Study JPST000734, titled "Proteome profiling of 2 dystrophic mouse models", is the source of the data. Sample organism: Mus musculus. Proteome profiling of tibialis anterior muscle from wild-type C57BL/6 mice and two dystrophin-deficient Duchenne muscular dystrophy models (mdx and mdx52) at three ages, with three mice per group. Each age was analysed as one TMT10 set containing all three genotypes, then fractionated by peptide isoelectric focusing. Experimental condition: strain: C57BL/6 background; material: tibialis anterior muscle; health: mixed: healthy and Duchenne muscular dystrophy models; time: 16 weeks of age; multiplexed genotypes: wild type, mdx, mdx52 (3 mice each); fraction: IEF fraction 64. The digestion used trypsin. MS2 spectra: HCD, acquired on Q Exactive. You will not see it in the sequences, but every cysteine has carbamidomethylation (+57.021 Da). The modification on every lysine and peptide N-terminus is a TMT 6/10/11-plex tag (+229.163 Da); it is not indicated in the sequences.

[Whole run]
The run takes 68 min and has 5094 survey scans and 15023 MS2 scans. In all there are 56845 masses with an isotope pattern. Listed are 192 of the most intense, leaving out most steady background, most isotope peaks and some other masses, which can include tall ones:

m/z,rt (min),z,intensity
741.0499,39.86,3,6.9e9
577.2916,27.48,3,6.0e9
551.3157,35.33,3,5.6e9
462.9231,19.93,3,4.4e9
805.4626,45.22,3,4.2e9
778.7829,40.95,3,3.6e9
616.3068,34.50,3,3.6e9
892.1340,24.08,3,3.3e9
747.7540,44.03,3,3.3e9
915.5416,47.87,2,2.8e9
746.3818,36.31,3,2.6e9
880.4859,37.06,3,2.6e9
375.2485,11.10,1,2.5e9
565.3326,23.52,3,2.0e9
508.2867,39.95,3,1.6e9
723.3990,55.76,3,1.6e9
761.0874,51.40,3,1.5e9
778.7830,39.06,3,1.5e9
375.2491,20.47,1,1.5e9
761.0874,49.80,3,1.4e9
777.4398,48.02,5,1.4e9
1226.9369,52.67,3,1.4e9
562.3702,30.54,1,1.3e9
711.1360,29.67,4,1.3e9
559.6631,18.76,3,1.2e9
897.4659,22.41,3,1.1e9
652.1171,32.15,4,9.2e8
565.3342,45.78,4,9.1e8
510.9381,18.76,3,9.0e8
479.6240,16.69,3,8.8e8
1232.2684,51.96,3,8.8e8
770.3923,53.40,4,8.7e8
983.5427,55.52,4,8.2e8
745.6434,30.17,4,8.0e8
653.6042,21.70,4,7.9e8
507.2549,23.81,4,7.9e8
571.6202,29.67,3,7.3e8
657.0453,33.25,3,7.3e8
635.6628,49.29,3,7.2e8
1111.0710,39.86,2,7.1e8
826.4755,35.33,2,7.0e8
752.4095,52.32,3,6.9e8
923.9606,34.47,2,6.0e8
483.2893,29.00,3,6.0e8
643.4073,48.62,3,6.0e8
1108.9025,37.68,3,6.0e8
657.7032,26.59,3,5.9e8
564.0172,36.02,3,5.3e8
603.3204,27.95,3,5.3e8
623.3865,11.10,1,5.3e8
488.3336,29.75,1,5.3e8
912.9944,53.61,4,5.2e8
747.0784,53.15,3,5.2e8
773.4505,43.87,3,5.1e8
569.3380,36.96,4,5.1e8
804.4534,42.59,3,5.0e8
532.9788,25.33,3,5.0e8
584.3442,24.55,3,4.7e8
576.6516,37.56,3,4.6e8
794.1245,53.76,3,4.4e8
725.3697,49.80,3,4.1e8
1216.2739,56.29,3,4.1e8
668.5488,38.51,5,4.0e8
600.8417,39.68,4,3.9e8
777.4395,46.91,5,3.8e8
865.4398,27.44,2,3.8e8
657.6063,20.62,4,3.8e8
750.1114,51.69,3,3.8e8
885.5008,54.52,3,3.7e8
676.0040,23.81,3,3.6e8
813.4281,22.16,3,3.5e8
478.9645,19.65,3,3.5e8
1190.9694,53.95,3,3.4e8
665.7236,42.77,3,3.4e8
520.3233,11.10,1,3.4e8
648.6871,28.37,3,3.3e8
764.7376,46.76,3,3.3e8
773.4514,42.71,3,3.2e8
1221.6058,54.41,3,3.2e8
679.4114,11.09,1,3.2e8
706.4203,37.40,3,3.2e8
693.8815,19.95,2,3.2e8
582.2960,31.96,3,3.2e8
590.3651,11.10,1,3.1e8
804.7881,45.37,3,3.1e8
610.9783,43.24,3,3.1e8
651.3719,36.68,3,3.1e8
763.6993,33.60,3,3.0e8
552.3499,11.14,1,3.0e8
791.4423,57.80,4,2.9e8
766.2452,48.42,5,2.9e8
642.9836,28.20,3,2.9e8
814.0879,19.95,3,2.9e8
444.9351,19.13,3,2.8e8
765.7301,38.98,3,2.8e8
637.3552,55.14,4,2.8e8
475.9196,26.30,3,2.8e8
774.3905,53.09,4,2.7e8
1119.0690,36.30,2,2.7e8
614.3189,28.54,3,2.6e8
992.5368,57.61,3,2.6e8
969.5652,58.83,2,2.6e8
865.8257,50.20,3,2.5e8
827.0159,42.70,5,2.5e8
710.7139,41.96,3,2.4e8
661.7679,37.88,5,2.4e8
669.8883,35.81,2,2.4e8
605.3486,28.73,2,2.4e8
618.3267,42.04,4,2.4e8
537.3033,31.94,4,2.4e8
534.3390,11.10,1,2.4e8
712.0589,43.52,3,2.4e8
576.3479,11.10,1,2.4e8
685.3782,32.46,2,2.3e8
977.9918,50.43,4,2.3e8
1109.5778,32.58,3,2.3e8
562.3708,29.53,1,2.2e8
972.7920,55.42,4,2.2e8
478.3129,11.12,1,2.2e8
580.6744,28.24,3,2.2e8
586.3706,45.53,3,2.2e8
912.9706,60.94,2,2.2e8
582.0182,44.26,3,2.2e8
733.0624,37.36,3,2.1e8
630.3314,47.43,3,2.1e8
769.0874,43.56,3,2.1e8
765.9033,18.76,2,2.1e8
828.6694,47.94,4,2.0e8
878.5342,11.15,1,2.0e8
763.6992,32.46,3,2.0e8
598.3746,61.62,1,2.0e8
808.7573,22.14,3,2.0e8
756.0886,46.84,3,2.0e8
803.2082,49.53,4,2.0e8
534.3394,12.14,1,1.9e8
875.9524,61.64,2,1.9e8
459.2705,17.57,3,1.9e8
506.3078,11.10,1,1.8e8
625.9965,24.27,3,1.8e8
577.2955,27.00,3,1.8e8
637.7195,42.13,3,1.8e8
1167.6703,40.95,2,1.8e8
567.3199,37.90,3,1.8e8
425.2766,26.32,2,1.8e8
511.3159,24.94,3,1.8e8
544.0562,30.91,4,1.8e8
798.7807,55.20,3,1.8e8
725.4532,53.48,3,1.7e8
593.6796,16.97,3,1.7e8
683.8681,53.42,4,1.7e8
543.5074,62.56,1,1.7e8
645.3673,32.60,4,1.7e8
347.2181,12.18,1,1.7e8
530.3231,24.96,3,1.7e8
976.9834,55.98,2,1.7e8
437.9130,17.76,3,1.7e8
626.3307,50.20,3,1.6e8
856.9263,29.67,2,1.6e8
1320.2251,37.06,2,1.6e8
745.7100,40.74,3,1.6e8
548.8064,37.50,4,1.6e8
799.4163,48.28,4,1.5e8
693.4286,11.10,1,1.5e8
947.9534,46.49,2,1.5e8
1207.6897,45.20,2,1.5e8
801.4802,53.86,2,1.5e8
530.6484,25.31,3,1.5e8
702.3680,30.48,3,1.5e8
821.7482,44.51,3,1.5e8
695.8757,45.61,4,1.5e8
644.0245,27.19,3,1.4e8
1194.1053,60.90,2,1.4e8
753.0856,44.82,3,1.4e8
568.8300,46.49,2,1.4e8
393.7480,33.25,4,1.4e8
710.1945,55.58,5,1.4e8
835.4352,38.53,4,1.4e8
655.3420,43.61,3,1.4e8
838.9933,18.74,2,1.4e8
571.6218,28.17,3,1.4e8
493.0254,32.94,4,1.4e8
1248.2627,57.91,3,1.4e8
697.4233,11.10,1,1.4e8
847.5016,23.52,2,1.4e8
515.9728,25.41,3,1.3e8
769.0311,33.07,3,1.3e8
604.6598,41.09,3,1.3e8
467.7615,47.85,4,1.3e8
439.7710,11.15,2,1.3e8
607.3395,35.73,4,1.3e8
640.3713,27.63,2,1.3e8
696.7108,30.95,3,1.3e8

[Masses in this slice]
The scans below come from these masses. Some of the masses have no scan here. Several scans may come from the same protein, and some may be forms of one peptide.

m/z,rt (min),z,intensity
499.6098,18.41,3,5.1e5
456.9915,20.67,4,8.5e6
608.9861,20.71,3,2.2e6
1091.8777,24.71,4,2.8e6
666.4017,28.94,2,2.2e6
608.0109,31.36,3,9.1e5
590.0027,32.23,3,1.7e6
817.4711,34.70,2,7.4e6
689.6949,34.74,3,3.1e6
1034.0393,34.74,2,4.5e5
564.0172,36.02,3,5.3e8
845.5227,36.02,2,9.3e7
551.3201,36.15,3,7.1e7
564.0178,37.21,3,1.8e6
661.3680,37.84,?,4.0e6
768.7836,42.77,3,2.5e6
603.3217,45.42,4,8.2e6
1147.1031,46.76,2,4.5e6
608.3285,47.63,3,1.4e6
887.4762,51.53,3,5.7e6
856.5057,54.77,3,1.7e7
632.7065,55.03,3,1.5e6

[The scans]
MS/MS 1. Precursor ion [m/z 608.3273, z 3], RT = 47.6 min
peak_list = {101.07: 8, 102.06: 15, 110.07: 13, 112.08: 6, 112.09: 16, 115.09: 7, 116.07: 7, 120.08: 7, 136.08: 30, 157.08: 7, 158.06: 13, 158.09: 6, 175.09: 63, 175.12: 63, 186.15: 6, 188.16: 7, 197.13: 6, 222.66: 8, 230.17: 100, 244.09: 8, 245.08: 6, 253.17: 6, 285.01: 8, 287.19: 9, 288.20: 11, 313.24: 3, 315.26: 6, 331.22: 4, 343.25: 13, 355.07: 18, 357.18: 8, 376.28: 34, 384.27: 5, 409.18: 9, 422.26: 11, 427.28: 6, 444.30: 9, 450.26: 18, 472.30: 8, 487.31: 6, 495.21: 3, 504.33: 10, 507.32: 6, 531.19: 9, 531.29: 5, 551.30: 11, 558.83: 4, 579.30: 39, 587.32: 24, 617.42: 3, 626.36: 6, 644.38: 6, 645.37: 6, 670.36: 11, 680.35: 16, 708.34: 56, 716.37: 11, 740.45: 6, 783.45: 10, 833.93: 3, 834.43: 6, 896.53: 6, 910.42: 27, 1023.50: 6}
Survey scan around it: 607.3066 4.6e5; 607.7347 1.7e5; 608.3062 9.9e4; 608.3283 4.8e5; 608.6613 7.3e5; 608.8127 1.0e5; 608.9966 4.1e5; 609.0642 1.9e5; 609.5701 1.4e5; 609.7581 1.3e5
Top hit: GYEEW(ox)LLNEIRR
Certainty: probable
Other possibilities: nothing close
Assigned peaks:
102.06 → Imm-E
112.09 → Imm-R-NH3
136.08 → Imm-Y
158.09 → y1-NH3
175.12 → y1
222.66 → y3^2
230.17 → whole tag
287.19 → b1
331.22 → y2
357.18 → internal LNE
422.26 → a2
427.28 → y3-NH3
444.30 → y3
450.26 → b2
551.30 → a3
579.30 → b3
670.36 → y5-NH3
680.35 → a4
708.34 → b4
783.45 → y6-NH3
896.53 → y7-NH3
910.42 → b5
1023.50 → b6

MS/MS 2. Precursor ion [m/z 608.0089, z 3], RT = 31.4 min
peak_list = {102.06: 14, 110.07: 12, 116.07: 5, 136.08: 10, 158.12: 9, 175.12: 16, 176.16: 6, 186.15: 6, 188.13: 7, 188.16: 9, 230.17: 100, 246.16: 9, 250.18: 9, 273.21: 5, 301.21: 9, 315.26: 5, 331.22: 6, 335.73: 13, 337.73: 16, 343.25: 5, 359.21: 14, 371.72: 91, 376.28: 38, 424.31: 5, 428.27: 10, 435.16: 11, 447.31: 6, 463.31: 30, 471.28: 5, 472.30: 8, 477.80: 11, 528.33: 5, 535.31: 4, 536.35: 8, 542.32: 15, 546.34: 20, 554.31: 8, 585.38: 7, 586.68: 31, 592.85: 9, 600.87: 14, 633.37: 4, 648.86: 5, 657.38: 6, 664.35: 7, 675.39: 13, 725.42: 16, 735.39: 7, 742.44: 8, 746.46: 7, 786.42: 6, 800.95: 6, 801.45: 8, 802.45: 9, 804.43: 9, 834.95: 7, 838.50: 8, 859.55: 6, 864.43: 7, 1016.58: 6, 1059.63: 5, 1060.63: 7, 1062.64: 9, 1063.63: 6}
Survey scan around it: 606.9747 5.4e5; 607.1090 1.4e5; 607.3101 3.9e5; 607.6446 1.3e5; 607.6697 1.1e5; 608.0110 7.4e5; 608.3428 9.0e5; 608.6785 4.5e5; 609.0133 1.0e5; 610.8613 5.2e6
Top hit: IRQDIVEEM(ox)SK
Certainty: secure
Other possibilities: nothing close
Assigned peaks:
102.06 → Imm-E
230.17 → whole tag
250.18 → b2^2
315.26 → a1
343.25 → b1
371.72 → b4^2
376.28 → y1
428.27 → b5^2
463.31 → y2
477.80 → b6^2
542.32 → b7^2
546.34 → y3-CH4SO
586.68 → prec-CH4SO^3
675.39 → y4-CH4SO
725.42 → b4-NH3
742.44 → b4
804.43 → y5-CH4SO
838.50 → b5-NH3
1016.58 → y7-CH4SO

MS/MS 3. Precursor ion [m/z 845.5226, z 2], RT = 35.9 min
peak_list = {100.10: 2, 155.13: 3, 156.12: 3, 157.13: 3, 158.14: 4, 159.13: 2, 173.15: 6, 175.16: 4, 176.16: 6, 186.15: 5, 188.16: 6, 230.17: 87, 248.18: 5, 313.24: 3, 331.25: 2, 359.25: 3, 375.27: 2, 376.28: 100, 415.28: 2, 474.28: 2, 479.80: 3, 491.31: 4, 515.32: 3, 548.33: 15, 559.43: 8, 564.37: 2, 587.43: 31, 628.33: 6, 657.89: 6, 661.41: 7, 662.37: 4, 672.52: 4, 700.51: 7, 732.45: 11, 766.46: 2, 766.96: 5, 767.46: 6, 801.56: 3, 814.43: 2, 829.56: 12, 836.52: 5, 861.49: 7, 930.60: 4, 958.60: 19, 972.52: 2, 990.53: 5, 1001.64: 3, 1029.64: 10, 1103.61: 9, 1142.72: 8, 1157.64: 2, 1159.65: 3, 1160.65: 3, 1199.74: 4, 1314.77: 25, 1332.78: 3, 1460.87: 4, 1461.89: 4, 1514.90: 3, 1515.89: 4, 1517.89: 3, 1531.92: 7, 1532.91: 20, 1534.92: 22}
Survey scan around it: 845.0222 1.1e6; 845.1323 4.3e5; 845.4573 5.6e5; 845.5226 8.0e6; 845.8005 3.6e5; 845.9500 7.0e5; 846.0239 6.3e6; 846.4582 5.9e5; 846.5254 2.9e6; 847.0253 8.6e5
Top hit: KLEEAERK
Certainty: probable
Other possibilities: LKEEELNK (outside chance)
More than one sequence is compatible with the scan.
Assigned peaks for the leading candidate:
230.17 → whole tag
359.25 → y1-NH3
376.28 → y1
479.80 → b4^2
515.32 → b5^2
559.43 → a1
587.43 → b1
657.89 → b7^2
672.52 → a2
700.51 → b2
801.56 → a3
829.56 → b3
836.52 → prec-H2O^2
930.60 → a4
958.60 → b4
972.52 → y6-H2O
1001.64 → a5
1029.64 → b5
1103.61 → y7
1314.77 → b7

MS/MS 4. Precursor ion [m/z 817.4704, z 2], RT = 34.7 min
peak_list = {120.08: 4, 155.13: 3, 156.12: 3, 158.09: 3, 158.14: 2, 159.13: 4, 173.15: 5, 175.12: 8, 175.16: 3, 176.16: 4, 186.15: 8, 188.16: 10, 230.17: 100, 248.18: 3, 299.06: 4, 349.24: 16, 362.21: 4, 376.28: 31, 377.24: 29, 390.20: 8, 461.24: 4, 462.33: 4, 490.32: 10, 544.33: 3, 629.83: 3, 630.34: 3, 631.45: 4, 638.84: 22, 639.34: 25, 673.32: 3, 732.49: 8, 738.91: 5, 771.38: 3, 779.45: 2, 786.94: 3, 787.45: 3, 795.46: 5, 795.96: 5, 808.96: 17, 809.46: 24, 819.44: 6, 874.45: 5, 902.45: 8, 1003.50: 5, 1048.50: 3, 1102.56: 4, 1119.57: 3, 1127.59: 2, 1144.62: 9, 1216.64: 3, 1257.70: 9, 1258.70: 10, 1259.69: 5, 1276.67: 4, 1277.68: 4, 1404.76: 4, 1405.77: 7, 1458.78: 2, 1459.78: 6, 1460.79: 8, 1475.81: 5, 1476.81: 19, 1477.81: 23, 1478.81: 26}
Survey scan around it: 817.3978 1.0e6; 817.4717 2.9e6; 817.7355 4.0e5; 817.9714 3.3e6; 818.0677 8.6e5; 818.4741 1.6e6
Top hit: FLGD(-h2o)EETVRK
Certainty: favoured
Other possibilities: FLGDE(-h2o)ETVRK (outside chance); FLGDEE(-h2o)TVRK (outside chance)
The site of the modification is ambiguous.
Assigned peaks for the leading candidate:
120.08 → Imm-F
230.17 → whole tag
349.24 → a1
376.28 → y1
377.24 → b1
462.33 → a2
490.32 → b2
629.83 → b9^2
630.34 → b9^2+i
631.45 → y3
732.49 → y4
808.96 → prec-NH3^2
809.46 → prec-NH3^2+i
874.45 → a6
902.45 → b6
1003.50 → b7
1102.56 → b8
1127.59 → y8-NH3
1144.62 → y8
1257.70 → y9
1258.70 → y9+i

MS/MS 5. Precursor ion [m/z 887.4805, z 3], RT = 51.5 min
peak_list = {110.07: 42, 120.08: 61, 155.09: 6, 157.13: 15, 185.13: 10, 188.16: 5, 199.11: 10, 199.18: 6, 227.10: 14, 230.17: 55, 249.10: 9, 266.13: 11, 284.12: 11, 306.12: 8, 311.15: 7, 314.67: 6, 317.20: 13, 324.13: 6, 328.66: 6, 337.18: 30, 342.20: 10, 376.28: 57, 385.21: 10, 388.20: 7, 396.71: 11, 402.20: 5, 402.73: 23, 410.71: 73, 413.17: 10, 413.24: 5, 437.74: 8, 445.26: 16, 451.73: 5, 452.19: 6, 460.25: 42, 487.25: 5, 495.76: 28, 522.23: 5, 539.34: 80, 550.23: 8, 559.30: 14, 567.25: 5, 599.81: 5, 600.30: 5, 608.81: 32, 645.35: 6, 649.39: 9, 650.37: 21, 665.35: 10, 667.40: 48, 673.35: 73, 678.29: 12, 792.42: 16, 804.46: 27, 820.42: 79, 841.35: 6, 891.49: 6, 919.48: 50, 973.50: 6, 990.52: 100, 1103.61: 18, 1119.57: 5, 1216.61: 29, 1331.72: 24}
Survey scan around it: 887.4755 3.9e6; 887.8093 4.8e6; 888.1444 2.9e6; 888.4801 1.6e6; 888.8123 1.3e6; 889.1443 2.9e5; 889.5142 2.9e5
Top hit: SQNNFVAILDLPEGEHQYK
Certainty: secure
Other possibilities: nothing close
Assigned peaks:
110.07 → Imm-H
120.08 → Imm-F
157.13 → internal AI-CO
185.13 → internal AI
199.11 → internal PE-CO
227.10 → internal PE
230.17 → whole tag
266.13 → internal HQ
284.12 → internal PEG
306.12 → internal GEH-H2O
317.20 → b1
324.13 → internal GEH
342.20 → internal ILD
376.28 → y1
402.73 → y4^2
413.17 → internal PEGE
413.24 → internal AILD
445.26 → b2
452.19 → internal GEHQ
487.25 → y6-NH3^2
495.76 → y6^2
539.34 → y2
550.23 → internal PEGEH
559.30 → b3
599.81 → y8-H2O^2
600.30 → y8-NH3^2
608.81 → y8^2
645.35 → a4
649.39 → y3-H2O
650.37 → y3-NH3
665.35 → y9^2
667.40 → y3
673.35 → b4
678.29 → internal PEGEHQ
792.42 → a5
804.46 → y4
820.42 → b5
891.49 → a6
919.48 → b6
973.50 → b7-NH3
990.52 → b7
1103.61 → b8
1119.57 → y7
1216.61 → y8
1331.72 → b10

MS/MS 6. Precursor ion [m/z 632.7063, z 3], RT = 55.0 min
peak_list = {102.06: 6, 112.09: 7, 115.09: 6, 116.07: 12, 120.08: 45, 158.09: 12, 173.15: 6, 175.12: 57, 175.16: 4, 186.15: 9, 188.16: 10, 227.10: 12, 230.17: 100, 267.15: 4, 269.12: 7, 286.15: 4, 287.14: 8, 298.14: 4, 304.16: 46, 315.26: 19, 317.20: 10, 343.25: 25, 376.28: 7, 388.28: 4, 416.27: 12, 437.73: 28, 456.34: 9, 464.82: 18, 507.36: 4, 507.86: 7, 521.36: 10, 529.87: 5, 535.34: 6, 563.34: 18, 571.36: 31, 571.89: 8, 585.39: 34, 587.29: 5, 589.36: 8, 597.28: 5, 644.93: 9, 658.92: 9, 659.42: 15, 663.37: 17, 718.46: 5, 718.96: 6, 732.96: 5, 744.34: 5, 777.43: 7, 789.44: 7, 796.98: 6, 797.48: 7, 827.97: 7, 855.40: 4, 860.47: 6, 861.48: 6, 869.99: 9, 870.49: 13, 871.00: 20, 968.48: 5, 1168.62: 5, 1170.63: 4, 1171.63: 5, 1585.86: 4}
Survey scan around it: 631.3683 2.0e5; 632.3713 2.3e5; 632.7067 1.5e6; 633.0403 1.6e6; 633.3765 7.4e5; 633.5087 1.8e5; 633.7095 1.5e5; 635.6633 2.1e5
Top hit: ILDKLQFFEER
Certainty: secure
Other possibilities: nothing close
Assigned peaks:
102.06 → Imm-E
112.09 → Imm-R-NH3
120.08 → Imm-F
158.09 → y1-NH3
175.12 → y1
230.17 → whole tag
286.15 → y2-H2O
287.14 → y2-NH3
304.16 → y2
315.26 → a1
343.25 → b1
456.34 → b2
464.82 → b4^2
521.36 → b5^2
571.36 → b3
585.39 → b6^2
658.92 → b7^2
663.37 → y8^2
777.43 → y10^2
796.98 → b9^2
797.48 → b9^2+i
855.40 → y6
968.48 → y7

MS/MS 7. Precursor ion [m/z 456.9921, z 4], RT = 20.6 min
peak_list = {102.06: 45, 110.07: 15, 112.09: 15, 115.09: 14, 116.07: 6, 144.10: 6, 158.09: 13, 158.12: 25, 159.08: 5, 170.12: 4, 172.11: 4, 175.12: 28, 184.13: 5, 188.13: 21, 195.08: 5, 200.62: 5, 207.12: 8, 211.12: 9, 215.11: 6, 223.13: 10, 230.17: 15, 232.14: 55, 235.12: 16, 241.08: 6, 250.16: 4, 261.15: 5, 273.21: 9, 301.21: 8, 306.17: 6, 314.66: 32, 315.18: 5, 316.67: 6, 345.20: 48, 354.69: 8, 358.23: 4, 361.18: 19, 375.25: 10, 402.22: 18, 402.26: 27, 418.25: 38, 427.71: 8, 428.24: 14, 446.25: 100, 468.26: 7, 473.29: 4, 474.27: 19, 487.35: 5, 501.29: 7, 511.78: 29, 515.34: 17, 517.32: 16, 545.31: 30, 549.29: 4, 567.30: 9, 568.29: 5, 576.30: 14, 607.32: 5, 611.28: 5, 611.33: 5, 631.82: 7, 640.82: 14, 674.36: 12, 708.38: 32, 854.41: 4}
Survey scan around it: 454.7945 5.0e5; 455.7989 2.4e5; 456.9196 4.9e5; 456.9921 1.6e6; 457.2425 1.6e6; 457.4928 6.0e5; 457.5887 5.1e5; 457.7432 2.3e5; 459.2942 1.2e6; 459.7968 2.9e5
Top hit: DTVEESARPHLEGR
Certainty: secure
Other possibilities: nothing close
Assigned peaks:
102.06 → Imm-E
110.07 → Imm-H
112.09 → Imm-R-NH3
158.09 → y1-NH3
159.08 → internal SA
175.12 → y1
207.12 → internal PH-CO
215.11 → y2-NH3
230.17 → whole tag
232.14 → y2
235.12 → internal PH
306.17 → y5^2
315.18 → internal SAR
345.20 → b1
354.69 → y6^2
361.18 → y3
418.25 → a2
428.24 → b2-H2O
446.25 → b2
468.26 → y8^2
474.27 → y4
511.78 → y9^2
517.32 → a3
545.31 → b3
567.30 → y10-H2O^2
576.30 → y10^2
631.82 → y11-H2O^2
640.82 → y11^2
674.36 → b4
708.38 → y6

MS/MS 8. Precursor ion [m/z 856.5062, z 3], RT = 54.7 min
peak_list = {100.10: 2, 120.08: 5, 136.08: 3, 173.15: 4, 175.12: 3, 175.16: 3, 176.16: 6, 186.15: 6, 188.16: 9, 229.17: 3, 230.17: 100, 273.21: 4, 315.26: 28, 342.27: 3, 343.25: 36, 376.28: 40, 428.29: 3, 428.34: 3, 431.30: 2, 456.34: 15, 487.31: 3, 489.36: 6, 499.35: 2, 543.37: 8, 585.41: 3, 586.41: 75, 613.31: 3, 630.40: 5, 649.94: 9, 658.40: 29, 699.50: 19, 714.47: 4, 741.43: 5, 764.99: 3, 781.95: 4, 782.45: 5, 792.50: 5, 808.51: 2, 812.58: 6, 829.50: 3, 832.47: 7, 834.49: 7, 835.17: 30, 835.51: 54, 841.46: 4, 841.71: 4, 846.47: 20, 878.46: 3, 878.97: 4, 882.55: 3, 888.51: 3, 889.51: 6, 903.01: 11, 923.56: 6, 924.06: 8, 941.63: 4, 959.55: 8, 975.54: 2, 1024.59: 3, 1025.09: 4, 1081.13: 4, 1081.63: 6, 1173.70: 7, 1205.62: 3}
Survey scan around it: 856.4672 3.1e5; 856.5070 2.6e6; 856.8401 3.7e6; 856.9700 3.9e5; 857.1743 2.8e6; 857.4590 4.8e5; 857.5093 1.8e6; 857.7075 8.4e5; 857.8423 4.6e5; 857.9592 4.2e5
Top hit: ILSDM(ox)FSTEKEILPLK
Certainty: secure
Other possibilities: nothing close
Assigned peaks:
120.08 → Imm-F
230.17 → whole tag
315.26 → a1
343.25 → b1
376.28 → y1
428.34 → a2
456.34 → b2
487.31 → internal EK
489.36 → y2
543.37 → b3
586.41 → y3
630.40 → a4
649.94 → y7^2
658.40 → b4
699.50 → y4
714.47 → y8^2
741.43 → b5-CH4SO
764.99 → y9^2
808.51 → y10^2
812.58 → y5
835.17 → prec-CH4SO^3
835.51 → prec-CH4SO^3+i
878.46 → b11^2
878.97 → b11^2+i
888.51 → b6-CH4SO
941.63 → y6
975.54 → b7-CH4SO
1205.62 → b9-CH4SO

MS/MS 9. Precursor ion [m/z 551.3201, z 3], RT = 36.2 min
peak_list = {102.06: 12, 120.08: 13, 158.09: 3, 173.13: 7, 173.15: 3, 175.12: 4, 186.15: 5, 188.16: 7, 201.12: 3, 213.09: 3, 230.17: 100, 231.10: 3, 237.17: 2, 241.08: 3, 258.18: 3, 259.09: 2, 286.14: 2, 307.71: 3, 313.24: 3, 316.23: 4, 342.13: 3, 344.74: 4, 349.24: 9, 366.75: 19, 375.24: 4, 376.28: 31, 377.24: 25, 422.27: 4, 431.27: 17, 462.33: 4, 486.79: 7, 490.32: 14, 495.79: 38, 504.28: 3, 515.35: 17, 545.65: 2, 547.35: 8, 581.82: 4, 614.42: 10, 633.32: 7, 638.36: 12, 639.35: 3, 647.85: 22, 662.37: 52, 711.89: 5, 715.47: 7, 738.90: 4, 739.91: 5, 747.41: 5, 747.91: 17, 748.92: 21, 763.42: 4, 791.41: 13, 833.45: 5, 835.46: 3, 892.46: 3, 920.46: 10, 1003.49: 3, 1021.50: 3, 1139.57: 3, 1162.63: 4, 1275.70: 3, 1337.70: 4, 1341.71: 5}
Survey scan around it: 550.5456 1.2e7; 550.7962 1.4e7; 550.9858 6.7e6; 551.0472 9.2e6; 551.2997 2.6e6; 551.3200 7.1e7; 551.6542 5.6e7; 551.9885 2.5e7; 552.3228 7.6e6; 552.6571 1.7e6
Top hit: FLGDEETVRK
Certainty: secure
Other possibilities: nothing close
Assigned peaks:
102.06 → Imm-E
120.08 → Imm-F
173.13 → internal TV-CO
201.12 → internal TV
213.09 → internal ET-H2O
230.17 → whole tag
231.10 → internal ET
241.08 → internal EE-H2O
258.18 → y2-NH3^2
259.09 → internal EE
286.14 → internal LGD
307.71 → y3-NH3^2
316.23 → y3^2
349.24 → a1
366.75 → y4^2
376.28 → y1
377.24 → b1
422.27 → y5-H2O^2
431.27 → y5^2
462.33 → a2
486.79 → y6-H2O^2
490.32 → b2
495.79 → y6^2
515.35 → y2-NH3
545.65 → prec-NH3^3
547.35 → b3
581.82 → y8^2
614.42 → y3-NH3
638.36 → y9^2
662.37 → b4
715.47 → y4-NH3
763.42 → a5
791.41 → b5
892.46 → a6
920.46 → b6
1003.49 → b7-H2O
1021.50 → b7
1162.63 → y8
1275.70 → y9

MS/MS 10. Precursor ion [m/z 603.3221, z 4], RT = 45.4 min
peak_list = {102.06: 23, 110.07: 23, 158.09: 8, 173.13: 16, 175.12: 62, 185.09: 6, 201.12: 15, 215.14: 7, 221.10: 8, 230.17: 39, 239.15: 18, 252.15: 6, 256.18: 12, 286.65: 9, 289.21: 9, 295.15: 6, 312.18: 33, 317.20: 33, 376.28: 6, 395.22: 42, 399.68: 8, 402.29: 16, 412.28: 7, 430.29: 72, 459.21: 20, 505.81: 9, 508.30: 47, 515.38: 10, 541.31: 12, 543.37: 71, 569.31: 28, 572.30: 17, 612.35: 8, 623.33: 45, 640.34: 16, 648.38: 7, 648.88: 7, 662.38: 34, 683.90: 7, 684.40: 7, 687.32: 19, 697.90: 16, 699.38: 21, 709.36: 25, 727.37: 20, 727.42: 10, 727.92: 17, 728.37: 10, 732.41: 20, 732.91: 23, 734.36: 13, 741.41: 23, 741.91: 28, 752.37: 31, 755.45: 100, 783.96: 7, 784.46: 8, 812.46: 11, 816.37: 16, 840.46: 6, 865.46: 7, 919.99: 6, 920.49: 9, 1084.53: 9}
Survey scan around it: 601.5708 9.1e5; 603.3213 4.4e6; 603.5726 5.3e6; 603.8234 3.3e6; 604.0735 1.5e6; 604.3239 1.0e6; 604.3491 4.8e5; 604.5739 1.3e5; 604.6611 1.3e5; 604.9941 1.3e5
Top hit: SLLPDVRPSEASLEDIM(ox)HR
Certainty: secure
Other possibilities: nothing close
Assigned peaks:
102.06 → Imm-E
110.07 → Imm-H
158.09 → y1-NH3
173.13 → internal SL-CO
175.12 → y1
185.09 → internal PS
201.12 → internal SL
230.17 → whole tag
256.18 → internal VR
286.65 → y4^2
289.21 → a1
295.15 → y2-NH3
312.18 → y2
317.20 → b1
395.22 → y3-CH4SO
399.68 → y6-H2O^2
402.29 → a2
412.28 → b2-H2O
430.29 → b2
459.21 → y3
505.81 → b7^2
508.30 → y4-CH4SO
515.38 → a3
543.37 → b3
572.30 → y4
623.33 → y5-CH4SO
662.38 → b10^2
687.32 → y5
697.90 → b11^2
732.41 → b12-H2O^2
732.91 → b12-H2O^2+i
741.41 → b12^2
741.91 → b12^2+i
752.37 → y6-CH4SO
755.45 → b5
816.37 → y6
865.46 → y7-CH4SO
919.99 → b15^2
920.49 → b15^2+i

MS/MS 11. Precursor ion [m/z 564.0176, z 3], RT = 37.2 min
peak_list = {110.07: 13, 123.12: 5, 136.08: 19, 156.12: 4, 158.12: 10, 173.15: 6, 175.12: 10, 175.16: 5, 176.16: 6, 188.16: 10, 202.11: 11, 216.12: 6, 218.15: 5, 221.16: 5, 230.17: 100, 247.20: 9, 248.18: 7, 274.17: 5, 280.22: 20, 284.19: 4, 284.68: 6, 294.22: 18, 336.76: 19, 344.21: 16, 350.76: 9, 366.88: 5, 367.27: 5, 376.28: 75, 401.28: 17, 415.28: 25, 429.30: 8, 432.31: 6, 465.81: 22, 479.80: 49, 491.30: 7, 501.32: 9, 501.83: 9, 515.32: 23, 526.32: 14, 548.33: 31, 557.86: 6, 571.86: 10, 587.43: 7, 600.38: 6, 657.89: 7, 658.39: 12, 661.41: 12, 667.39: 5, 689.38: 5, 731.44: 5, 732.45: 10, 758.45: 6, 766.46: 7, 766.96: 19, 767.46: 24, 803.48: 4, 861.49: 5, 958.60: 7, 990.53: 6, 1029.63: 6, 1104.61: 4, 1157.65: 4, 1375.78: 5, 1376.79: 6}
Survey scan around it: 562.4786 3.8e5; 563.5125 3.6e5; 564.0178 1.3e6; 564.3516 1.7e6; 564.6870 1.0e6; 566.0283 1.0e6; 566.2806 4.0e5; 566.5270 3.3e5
The same neutral mass as scan 3, in a different charge state. Shared peaks include that scan's b1, b4, b4^2, b5, b5^2, b7^2 and y1.
Top hit: KLEEAERK
Certainty: probable
Other possibilities: nothing close
Assigned peaks:
230.17 → whole tag
294.22 → b1^2
350.76 → b2^2
376.28 → y1
415.28 → b3^2
479.80 → b4^2
515.32 → b5^2
587.43 → b1
657.89 → b7^2
732.45 → y4
861.49 → y5
958.60 → b4
1029.63 → b5

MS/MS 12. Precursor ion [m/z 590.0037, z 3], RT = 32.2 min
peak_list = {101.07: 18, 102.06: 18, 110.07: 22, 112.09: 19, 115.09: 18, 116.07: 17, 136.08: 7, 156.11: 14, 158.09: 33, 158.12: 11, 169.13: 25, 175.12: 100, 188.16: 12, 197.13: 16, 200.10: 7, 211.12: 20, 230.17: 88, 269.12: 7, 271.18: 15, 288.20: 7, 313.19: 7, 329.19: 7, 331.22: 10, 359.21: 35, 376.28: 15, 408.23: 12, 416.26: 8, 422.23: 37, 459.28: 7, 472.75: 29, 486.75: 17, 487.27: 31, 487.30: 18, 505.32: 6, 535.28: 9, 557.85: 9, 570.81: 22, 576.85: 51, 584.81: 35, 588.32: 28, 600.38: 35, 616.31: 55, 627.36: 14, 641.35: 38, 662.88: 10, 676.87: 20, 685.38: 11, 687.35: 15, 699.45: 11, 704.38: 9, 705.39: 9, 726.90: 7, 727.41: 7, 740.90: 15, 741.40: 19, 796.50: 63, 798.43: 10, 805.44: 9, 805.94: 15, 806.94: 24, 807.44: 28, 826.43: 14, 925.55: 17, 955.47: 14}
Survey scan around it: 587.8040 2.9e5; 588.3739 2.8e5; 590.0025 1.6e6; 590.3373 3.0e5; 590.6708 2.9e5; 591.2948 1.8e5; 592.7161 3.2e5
Top hit: EQEAREPVLAQLR
Certainty: secure
Other possibilities: nothing close
Assigned peaks:
101.07 → Imm-Q
102.06 → Imm-E
112.09 → Imm-R-NH3
158.09 → y1-NH3
169.13 → internal PV-CO
175.12 → y1
197.13 → internal PV
200.10 → internal AQ
230.17 → whole tag
271.18 → y2-NH3
288.20 → y2
313.19 → internal LAQ
331.22 → a1
359.21 → b1
416.26 → y3
422.23 → b5^2
459.28 → a2
486.75 → b6^2
487.27 → b2
487.30 → y4
535.28 → b7^2
576.85 → y10^2
584.81 → b8^2
588.32 → a3
600.38 → y5
616.31 → b3
641.35 → b9^2
676.87 → b10^2
687.35 → b4
699.45 → y6
705.39 → y12^2
740.90 → b11^2
741.40 → b11^2+i
796.50 → y7
826.43 → b5-NH3
925.55 → y8
955.47 → b6-NH3

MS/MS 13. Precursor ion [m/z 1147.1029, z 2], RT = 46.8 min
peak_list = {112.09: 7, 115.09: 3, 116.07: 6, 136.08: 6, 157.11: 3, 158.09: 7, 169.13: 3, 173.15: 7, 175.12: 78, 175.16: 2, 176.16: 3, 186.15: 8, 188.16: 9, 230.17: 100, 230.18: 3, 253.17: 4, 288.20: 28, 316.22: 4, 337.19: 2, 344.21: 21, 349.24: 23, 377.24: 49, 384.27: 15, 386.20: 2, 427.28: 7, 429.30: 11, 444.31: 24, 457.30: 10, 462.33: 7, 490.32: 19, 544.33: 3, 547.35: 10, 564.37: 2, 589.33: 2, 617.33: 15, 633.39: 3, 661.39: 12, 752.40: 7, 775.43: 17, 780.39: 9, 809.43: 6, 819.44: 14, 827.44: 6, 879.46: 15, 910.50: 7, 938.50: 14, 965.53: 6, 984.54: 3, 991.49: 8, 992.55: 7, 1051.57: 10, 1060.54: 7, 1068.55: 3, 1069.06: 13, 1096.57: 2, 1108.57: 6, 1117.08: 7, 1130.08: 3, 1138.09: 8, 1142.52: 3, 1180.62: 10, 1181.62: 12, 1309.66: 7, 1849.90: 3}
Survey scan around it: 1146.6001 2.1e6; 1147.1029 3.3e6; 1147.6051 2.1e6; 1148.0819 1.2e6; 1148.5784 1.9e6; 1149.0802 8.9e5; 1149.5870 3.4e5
Top hit: FLGNNYLEEGPVGNDIRR at M+1
Certainty: secure
Other possibilities: nothing close
Assigned peaks:
112.09 → Imm-R-NH3
136.08 → Imm-Y
157.11 → y1-H2O
158.09 → y1-NH3
175.12 → y1
230.17 → whole tag
349.24 → a1
377.24 → b1
427.28 → y3-NH3
444.31 → y3
462.33 → a2
490.32 → b2
547.35 → b3
633.39 → a4
661.39 → b4
775.43 → b5
910.50 → a6
938.50 → b6
965.53 → y9-H2O
1051.57 → b7
1138.09 → prec-NH3^2
1180.62 → b8
1181.62 → b8+i
1309.66 → b9

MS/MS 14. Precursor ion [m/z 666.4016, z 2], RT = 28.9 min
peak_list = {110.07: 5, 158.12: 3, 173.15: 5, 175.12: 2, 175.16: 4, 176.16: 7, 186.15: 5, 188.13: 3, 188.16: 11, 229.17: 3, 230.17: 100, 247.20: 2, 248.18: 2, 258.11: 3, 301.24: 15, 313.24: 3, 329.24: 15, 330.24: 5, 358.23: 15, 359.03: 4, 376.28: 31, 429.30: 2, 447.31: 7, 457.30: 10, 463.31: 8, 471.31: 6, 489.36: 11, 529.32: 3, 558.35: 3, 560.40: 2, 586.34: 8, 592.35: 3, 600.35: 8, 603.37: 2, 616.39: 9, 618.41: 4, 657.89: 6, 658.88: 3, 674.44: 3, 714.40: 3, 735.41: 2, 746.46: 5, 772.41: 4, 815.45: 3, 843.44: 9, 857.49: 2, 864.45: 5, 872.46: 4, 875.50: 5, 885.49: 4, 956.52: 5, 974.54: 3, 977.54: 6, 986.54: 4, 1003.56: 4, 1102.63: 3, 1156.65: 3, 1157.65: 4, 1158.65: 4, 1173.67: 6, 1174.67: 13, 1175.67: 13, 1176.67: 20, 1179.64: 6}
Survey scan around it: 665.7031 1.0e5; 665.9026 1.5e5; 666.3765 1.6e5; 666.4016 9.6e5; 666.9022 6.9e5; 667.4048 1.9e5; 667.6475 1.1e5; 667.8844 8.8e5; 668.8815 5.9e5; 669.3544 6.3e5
Top hit: VQEQELK
Certainty: secure
Other possibilities: nothing close
Assigned peaks:
230.17 → whole tag
301.24 → a1
329.24 → b1
376.28 → y1
429.30 → a2
457.30 → b2
489.36 → y2
558.35 → a3
586.34 → b3
618.41 → y3
657.89 → prec-NH3^2
714.40 → b4
746.46 → y4
815.45 → a5
843.44 → b5
857.49 → y5-H2O
875.50 → y5
956.52 → b6
986.54 → y6-NH3
1003.56 → y6

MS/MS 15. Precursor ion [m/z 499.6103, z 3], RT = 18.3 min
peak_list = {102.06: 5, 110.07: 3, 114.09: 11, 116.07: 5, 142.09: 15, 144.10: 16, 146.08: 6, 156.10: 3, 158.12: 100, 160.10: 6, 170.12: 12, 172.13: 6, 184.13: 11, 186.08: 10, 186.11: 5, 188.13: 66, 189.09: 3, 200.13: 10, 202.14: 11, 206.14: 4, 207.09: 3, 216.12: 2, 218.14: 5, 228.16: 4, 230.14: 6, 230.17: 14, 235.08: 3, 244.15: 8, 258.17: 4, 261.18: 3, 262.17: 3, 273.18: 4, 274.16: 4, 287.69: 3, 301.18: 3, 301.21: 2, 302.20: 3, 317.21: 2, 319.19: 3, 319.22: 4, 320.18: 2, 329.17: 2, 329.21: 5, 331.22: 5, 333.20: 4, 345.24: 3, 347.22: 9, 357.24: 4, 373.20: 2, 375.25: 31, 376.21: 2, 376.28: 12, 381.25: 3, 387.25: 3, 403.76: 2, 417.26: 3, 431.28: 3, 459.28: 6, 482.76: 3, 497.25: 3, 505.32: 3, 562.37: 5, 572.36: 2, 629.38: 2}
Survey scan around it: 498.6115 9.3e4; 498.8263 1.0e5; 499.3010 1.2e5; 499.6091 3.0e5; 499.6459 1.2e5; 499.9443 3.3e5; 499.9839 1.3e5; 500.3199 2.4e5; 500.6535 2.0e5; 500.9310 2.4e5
Top hit: TQLGED(-h2o)HEK
Certainty: outside chance
Other possibilities: nothing close
Assigned peaks:
102.06 → Imm-E
110.07 → Imm-H
230.17 → whole tag
244.15 → y2-H2O^2
331.22 → b1
376.28 → y1
431.28 → a2
459.28 → b2
505.32 → y2
572.36 → b3
629.38 → b4

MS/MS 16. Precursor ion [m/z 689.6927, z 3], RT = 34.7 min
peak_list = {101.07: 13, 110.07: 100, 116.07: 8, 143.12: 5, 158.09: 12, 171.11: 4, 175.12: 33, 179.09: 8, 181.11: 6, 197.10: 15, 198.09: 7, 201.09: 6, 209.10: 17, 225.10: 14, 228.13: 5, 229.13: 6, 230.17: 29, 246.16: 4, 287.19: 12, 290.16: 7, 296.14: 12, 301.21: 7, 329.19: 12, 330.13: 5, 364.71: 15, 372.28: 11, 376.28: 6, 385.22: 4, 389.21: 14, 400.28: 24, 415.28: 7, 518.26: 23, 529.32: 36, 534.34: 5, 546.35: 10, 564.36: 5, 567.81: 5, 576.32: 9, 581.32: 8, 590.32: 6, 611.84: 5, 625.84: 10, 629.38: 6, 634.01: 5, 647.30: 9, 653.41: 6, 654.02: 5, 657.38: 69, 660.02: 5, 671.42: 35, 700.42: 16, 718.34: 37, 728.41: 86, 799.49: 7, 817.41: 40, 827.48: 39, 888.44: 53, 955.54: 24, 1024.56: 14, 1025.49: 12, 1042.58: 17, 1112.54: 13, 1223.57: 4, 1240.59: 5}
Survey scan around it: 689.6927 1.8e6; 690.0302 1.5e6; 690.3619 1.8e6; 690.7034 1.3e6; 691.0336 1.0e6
Top hit: GIEQAVQSHAVAEEE(me)AR
Certainty: probable
Other possibilities: nothing close
Assigned peaks:
101.07 → Imm-Q
110.07 → Imm-H
143.12 → internal AV-CO
158.09 → y1-NH3
171.11 → internal AV
175.12 → y1
181.11 → internal HA-CO
197.10 → internal SH-CO
201.09 → internal AE
209.10 → internal HA
225.10 → internal SH
228.13 → internal VQ
229.13 → y2-NH3
230.17 → whole tag
246.16 → y2
287.19 → b1
296.14 → internal SHA
330.13 → internal AEE
372.28 → a2
389.21 → y3
400.28 → b2
518.26 → y4
529.32 → b3
581.32 → b9-H2O^2
590.32 → b9^2
625.84 → b10^2
629.38 → a4
647.30 → y5
657.38 → b4
700.42 → a5
718.34 → y6
728.41 → b5
799.49 → a6
817.41 → y7
827.48 → b6
888.44 → y8
955.54 → b7
1024.56 → b8-H2O
1042.58 → b8
1112.54 → y10
1223.57 → y11-NH3
1240.59 → y11

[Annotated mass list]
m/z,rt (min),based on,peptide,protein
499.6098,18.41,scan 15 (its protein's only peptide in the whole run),TQLGED(-h2o)HEK (only a guess),"Cluh, if the peptide is right (rests on one peptide)"
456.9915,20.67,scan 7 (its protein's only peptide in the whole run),DTVEESARPHLEGR,Ndufv3 (rests on one peptide)
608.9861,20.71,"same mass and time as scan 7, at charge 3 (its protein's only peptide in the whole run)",DTVEESARPHLEGR,Ndufv3 (rests on one peptide)
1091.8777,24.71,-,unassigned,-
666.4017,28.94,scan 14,VQEQELK,Immt
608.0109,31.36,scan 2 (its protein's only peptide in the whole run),IRQDIVEEM(ox)SK,Tut4 (rests on one peptide)
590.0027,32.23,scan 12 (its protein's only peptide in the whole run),EQEAREPVLAQLR,Edc4 (rests on one peptide)
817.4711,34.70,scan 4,FLGD(-h2o)EETVRK (site uncertain),Pgam2 (or a close relative)
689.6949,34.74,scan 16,GIEQAVQSHAVAEEE(me)AR,Immt
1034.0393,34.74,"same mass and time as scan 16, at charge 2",GIEQAVQSHAVAEEE(me)AR,Immt
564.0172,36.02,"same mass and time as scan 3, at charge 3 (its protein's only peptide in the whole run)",KLEEAERK,Mxi1 (rests on one peptide)
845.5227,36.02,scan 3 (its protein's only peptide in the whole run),KLEEAERK,Mxi1 (rests on one peptide)
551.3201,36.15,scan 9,FLGDEETVRK,Pgam2 (or a close relative)
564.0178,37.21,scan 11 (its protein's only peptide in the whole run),KLEEAERK,Mxi1 (rests on one peptide)
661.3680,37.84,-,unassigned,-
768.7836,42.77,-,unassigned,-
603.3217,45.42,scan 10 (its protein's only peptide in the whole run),SLLPDVRPSEASLEDIM(ox)HR,Vps13a (rests on one peptide)
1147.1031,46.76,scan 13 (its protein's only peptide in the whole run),FLGNNYLEEGPVGNDIRR at M+1,Ampd1 (rests on one peptide)
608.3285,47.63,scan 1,GYEEW(ox)LLNEIRR,Actn2 (or a close relative)
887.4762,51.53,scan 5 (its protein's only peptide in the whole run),SQNNFVAILDLPEGEHQYK,Prkab1 (rests on one peptide)
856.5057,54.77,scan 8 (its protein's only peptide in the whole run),ILSDM(ox)FSTEKEILPLK,Ces1c (rests on one peptide)
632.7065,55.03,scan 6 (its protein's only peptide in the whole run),ILDKLQFFEER,Speg (rests on one peptide)

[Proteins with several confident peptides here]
- Scans 14 and 16: 2 peptides of MICOS complex subunit Mic60 (Immt, Q8CAQ8). These scans cover residues 499-505 and 547-563 of its 757 residues.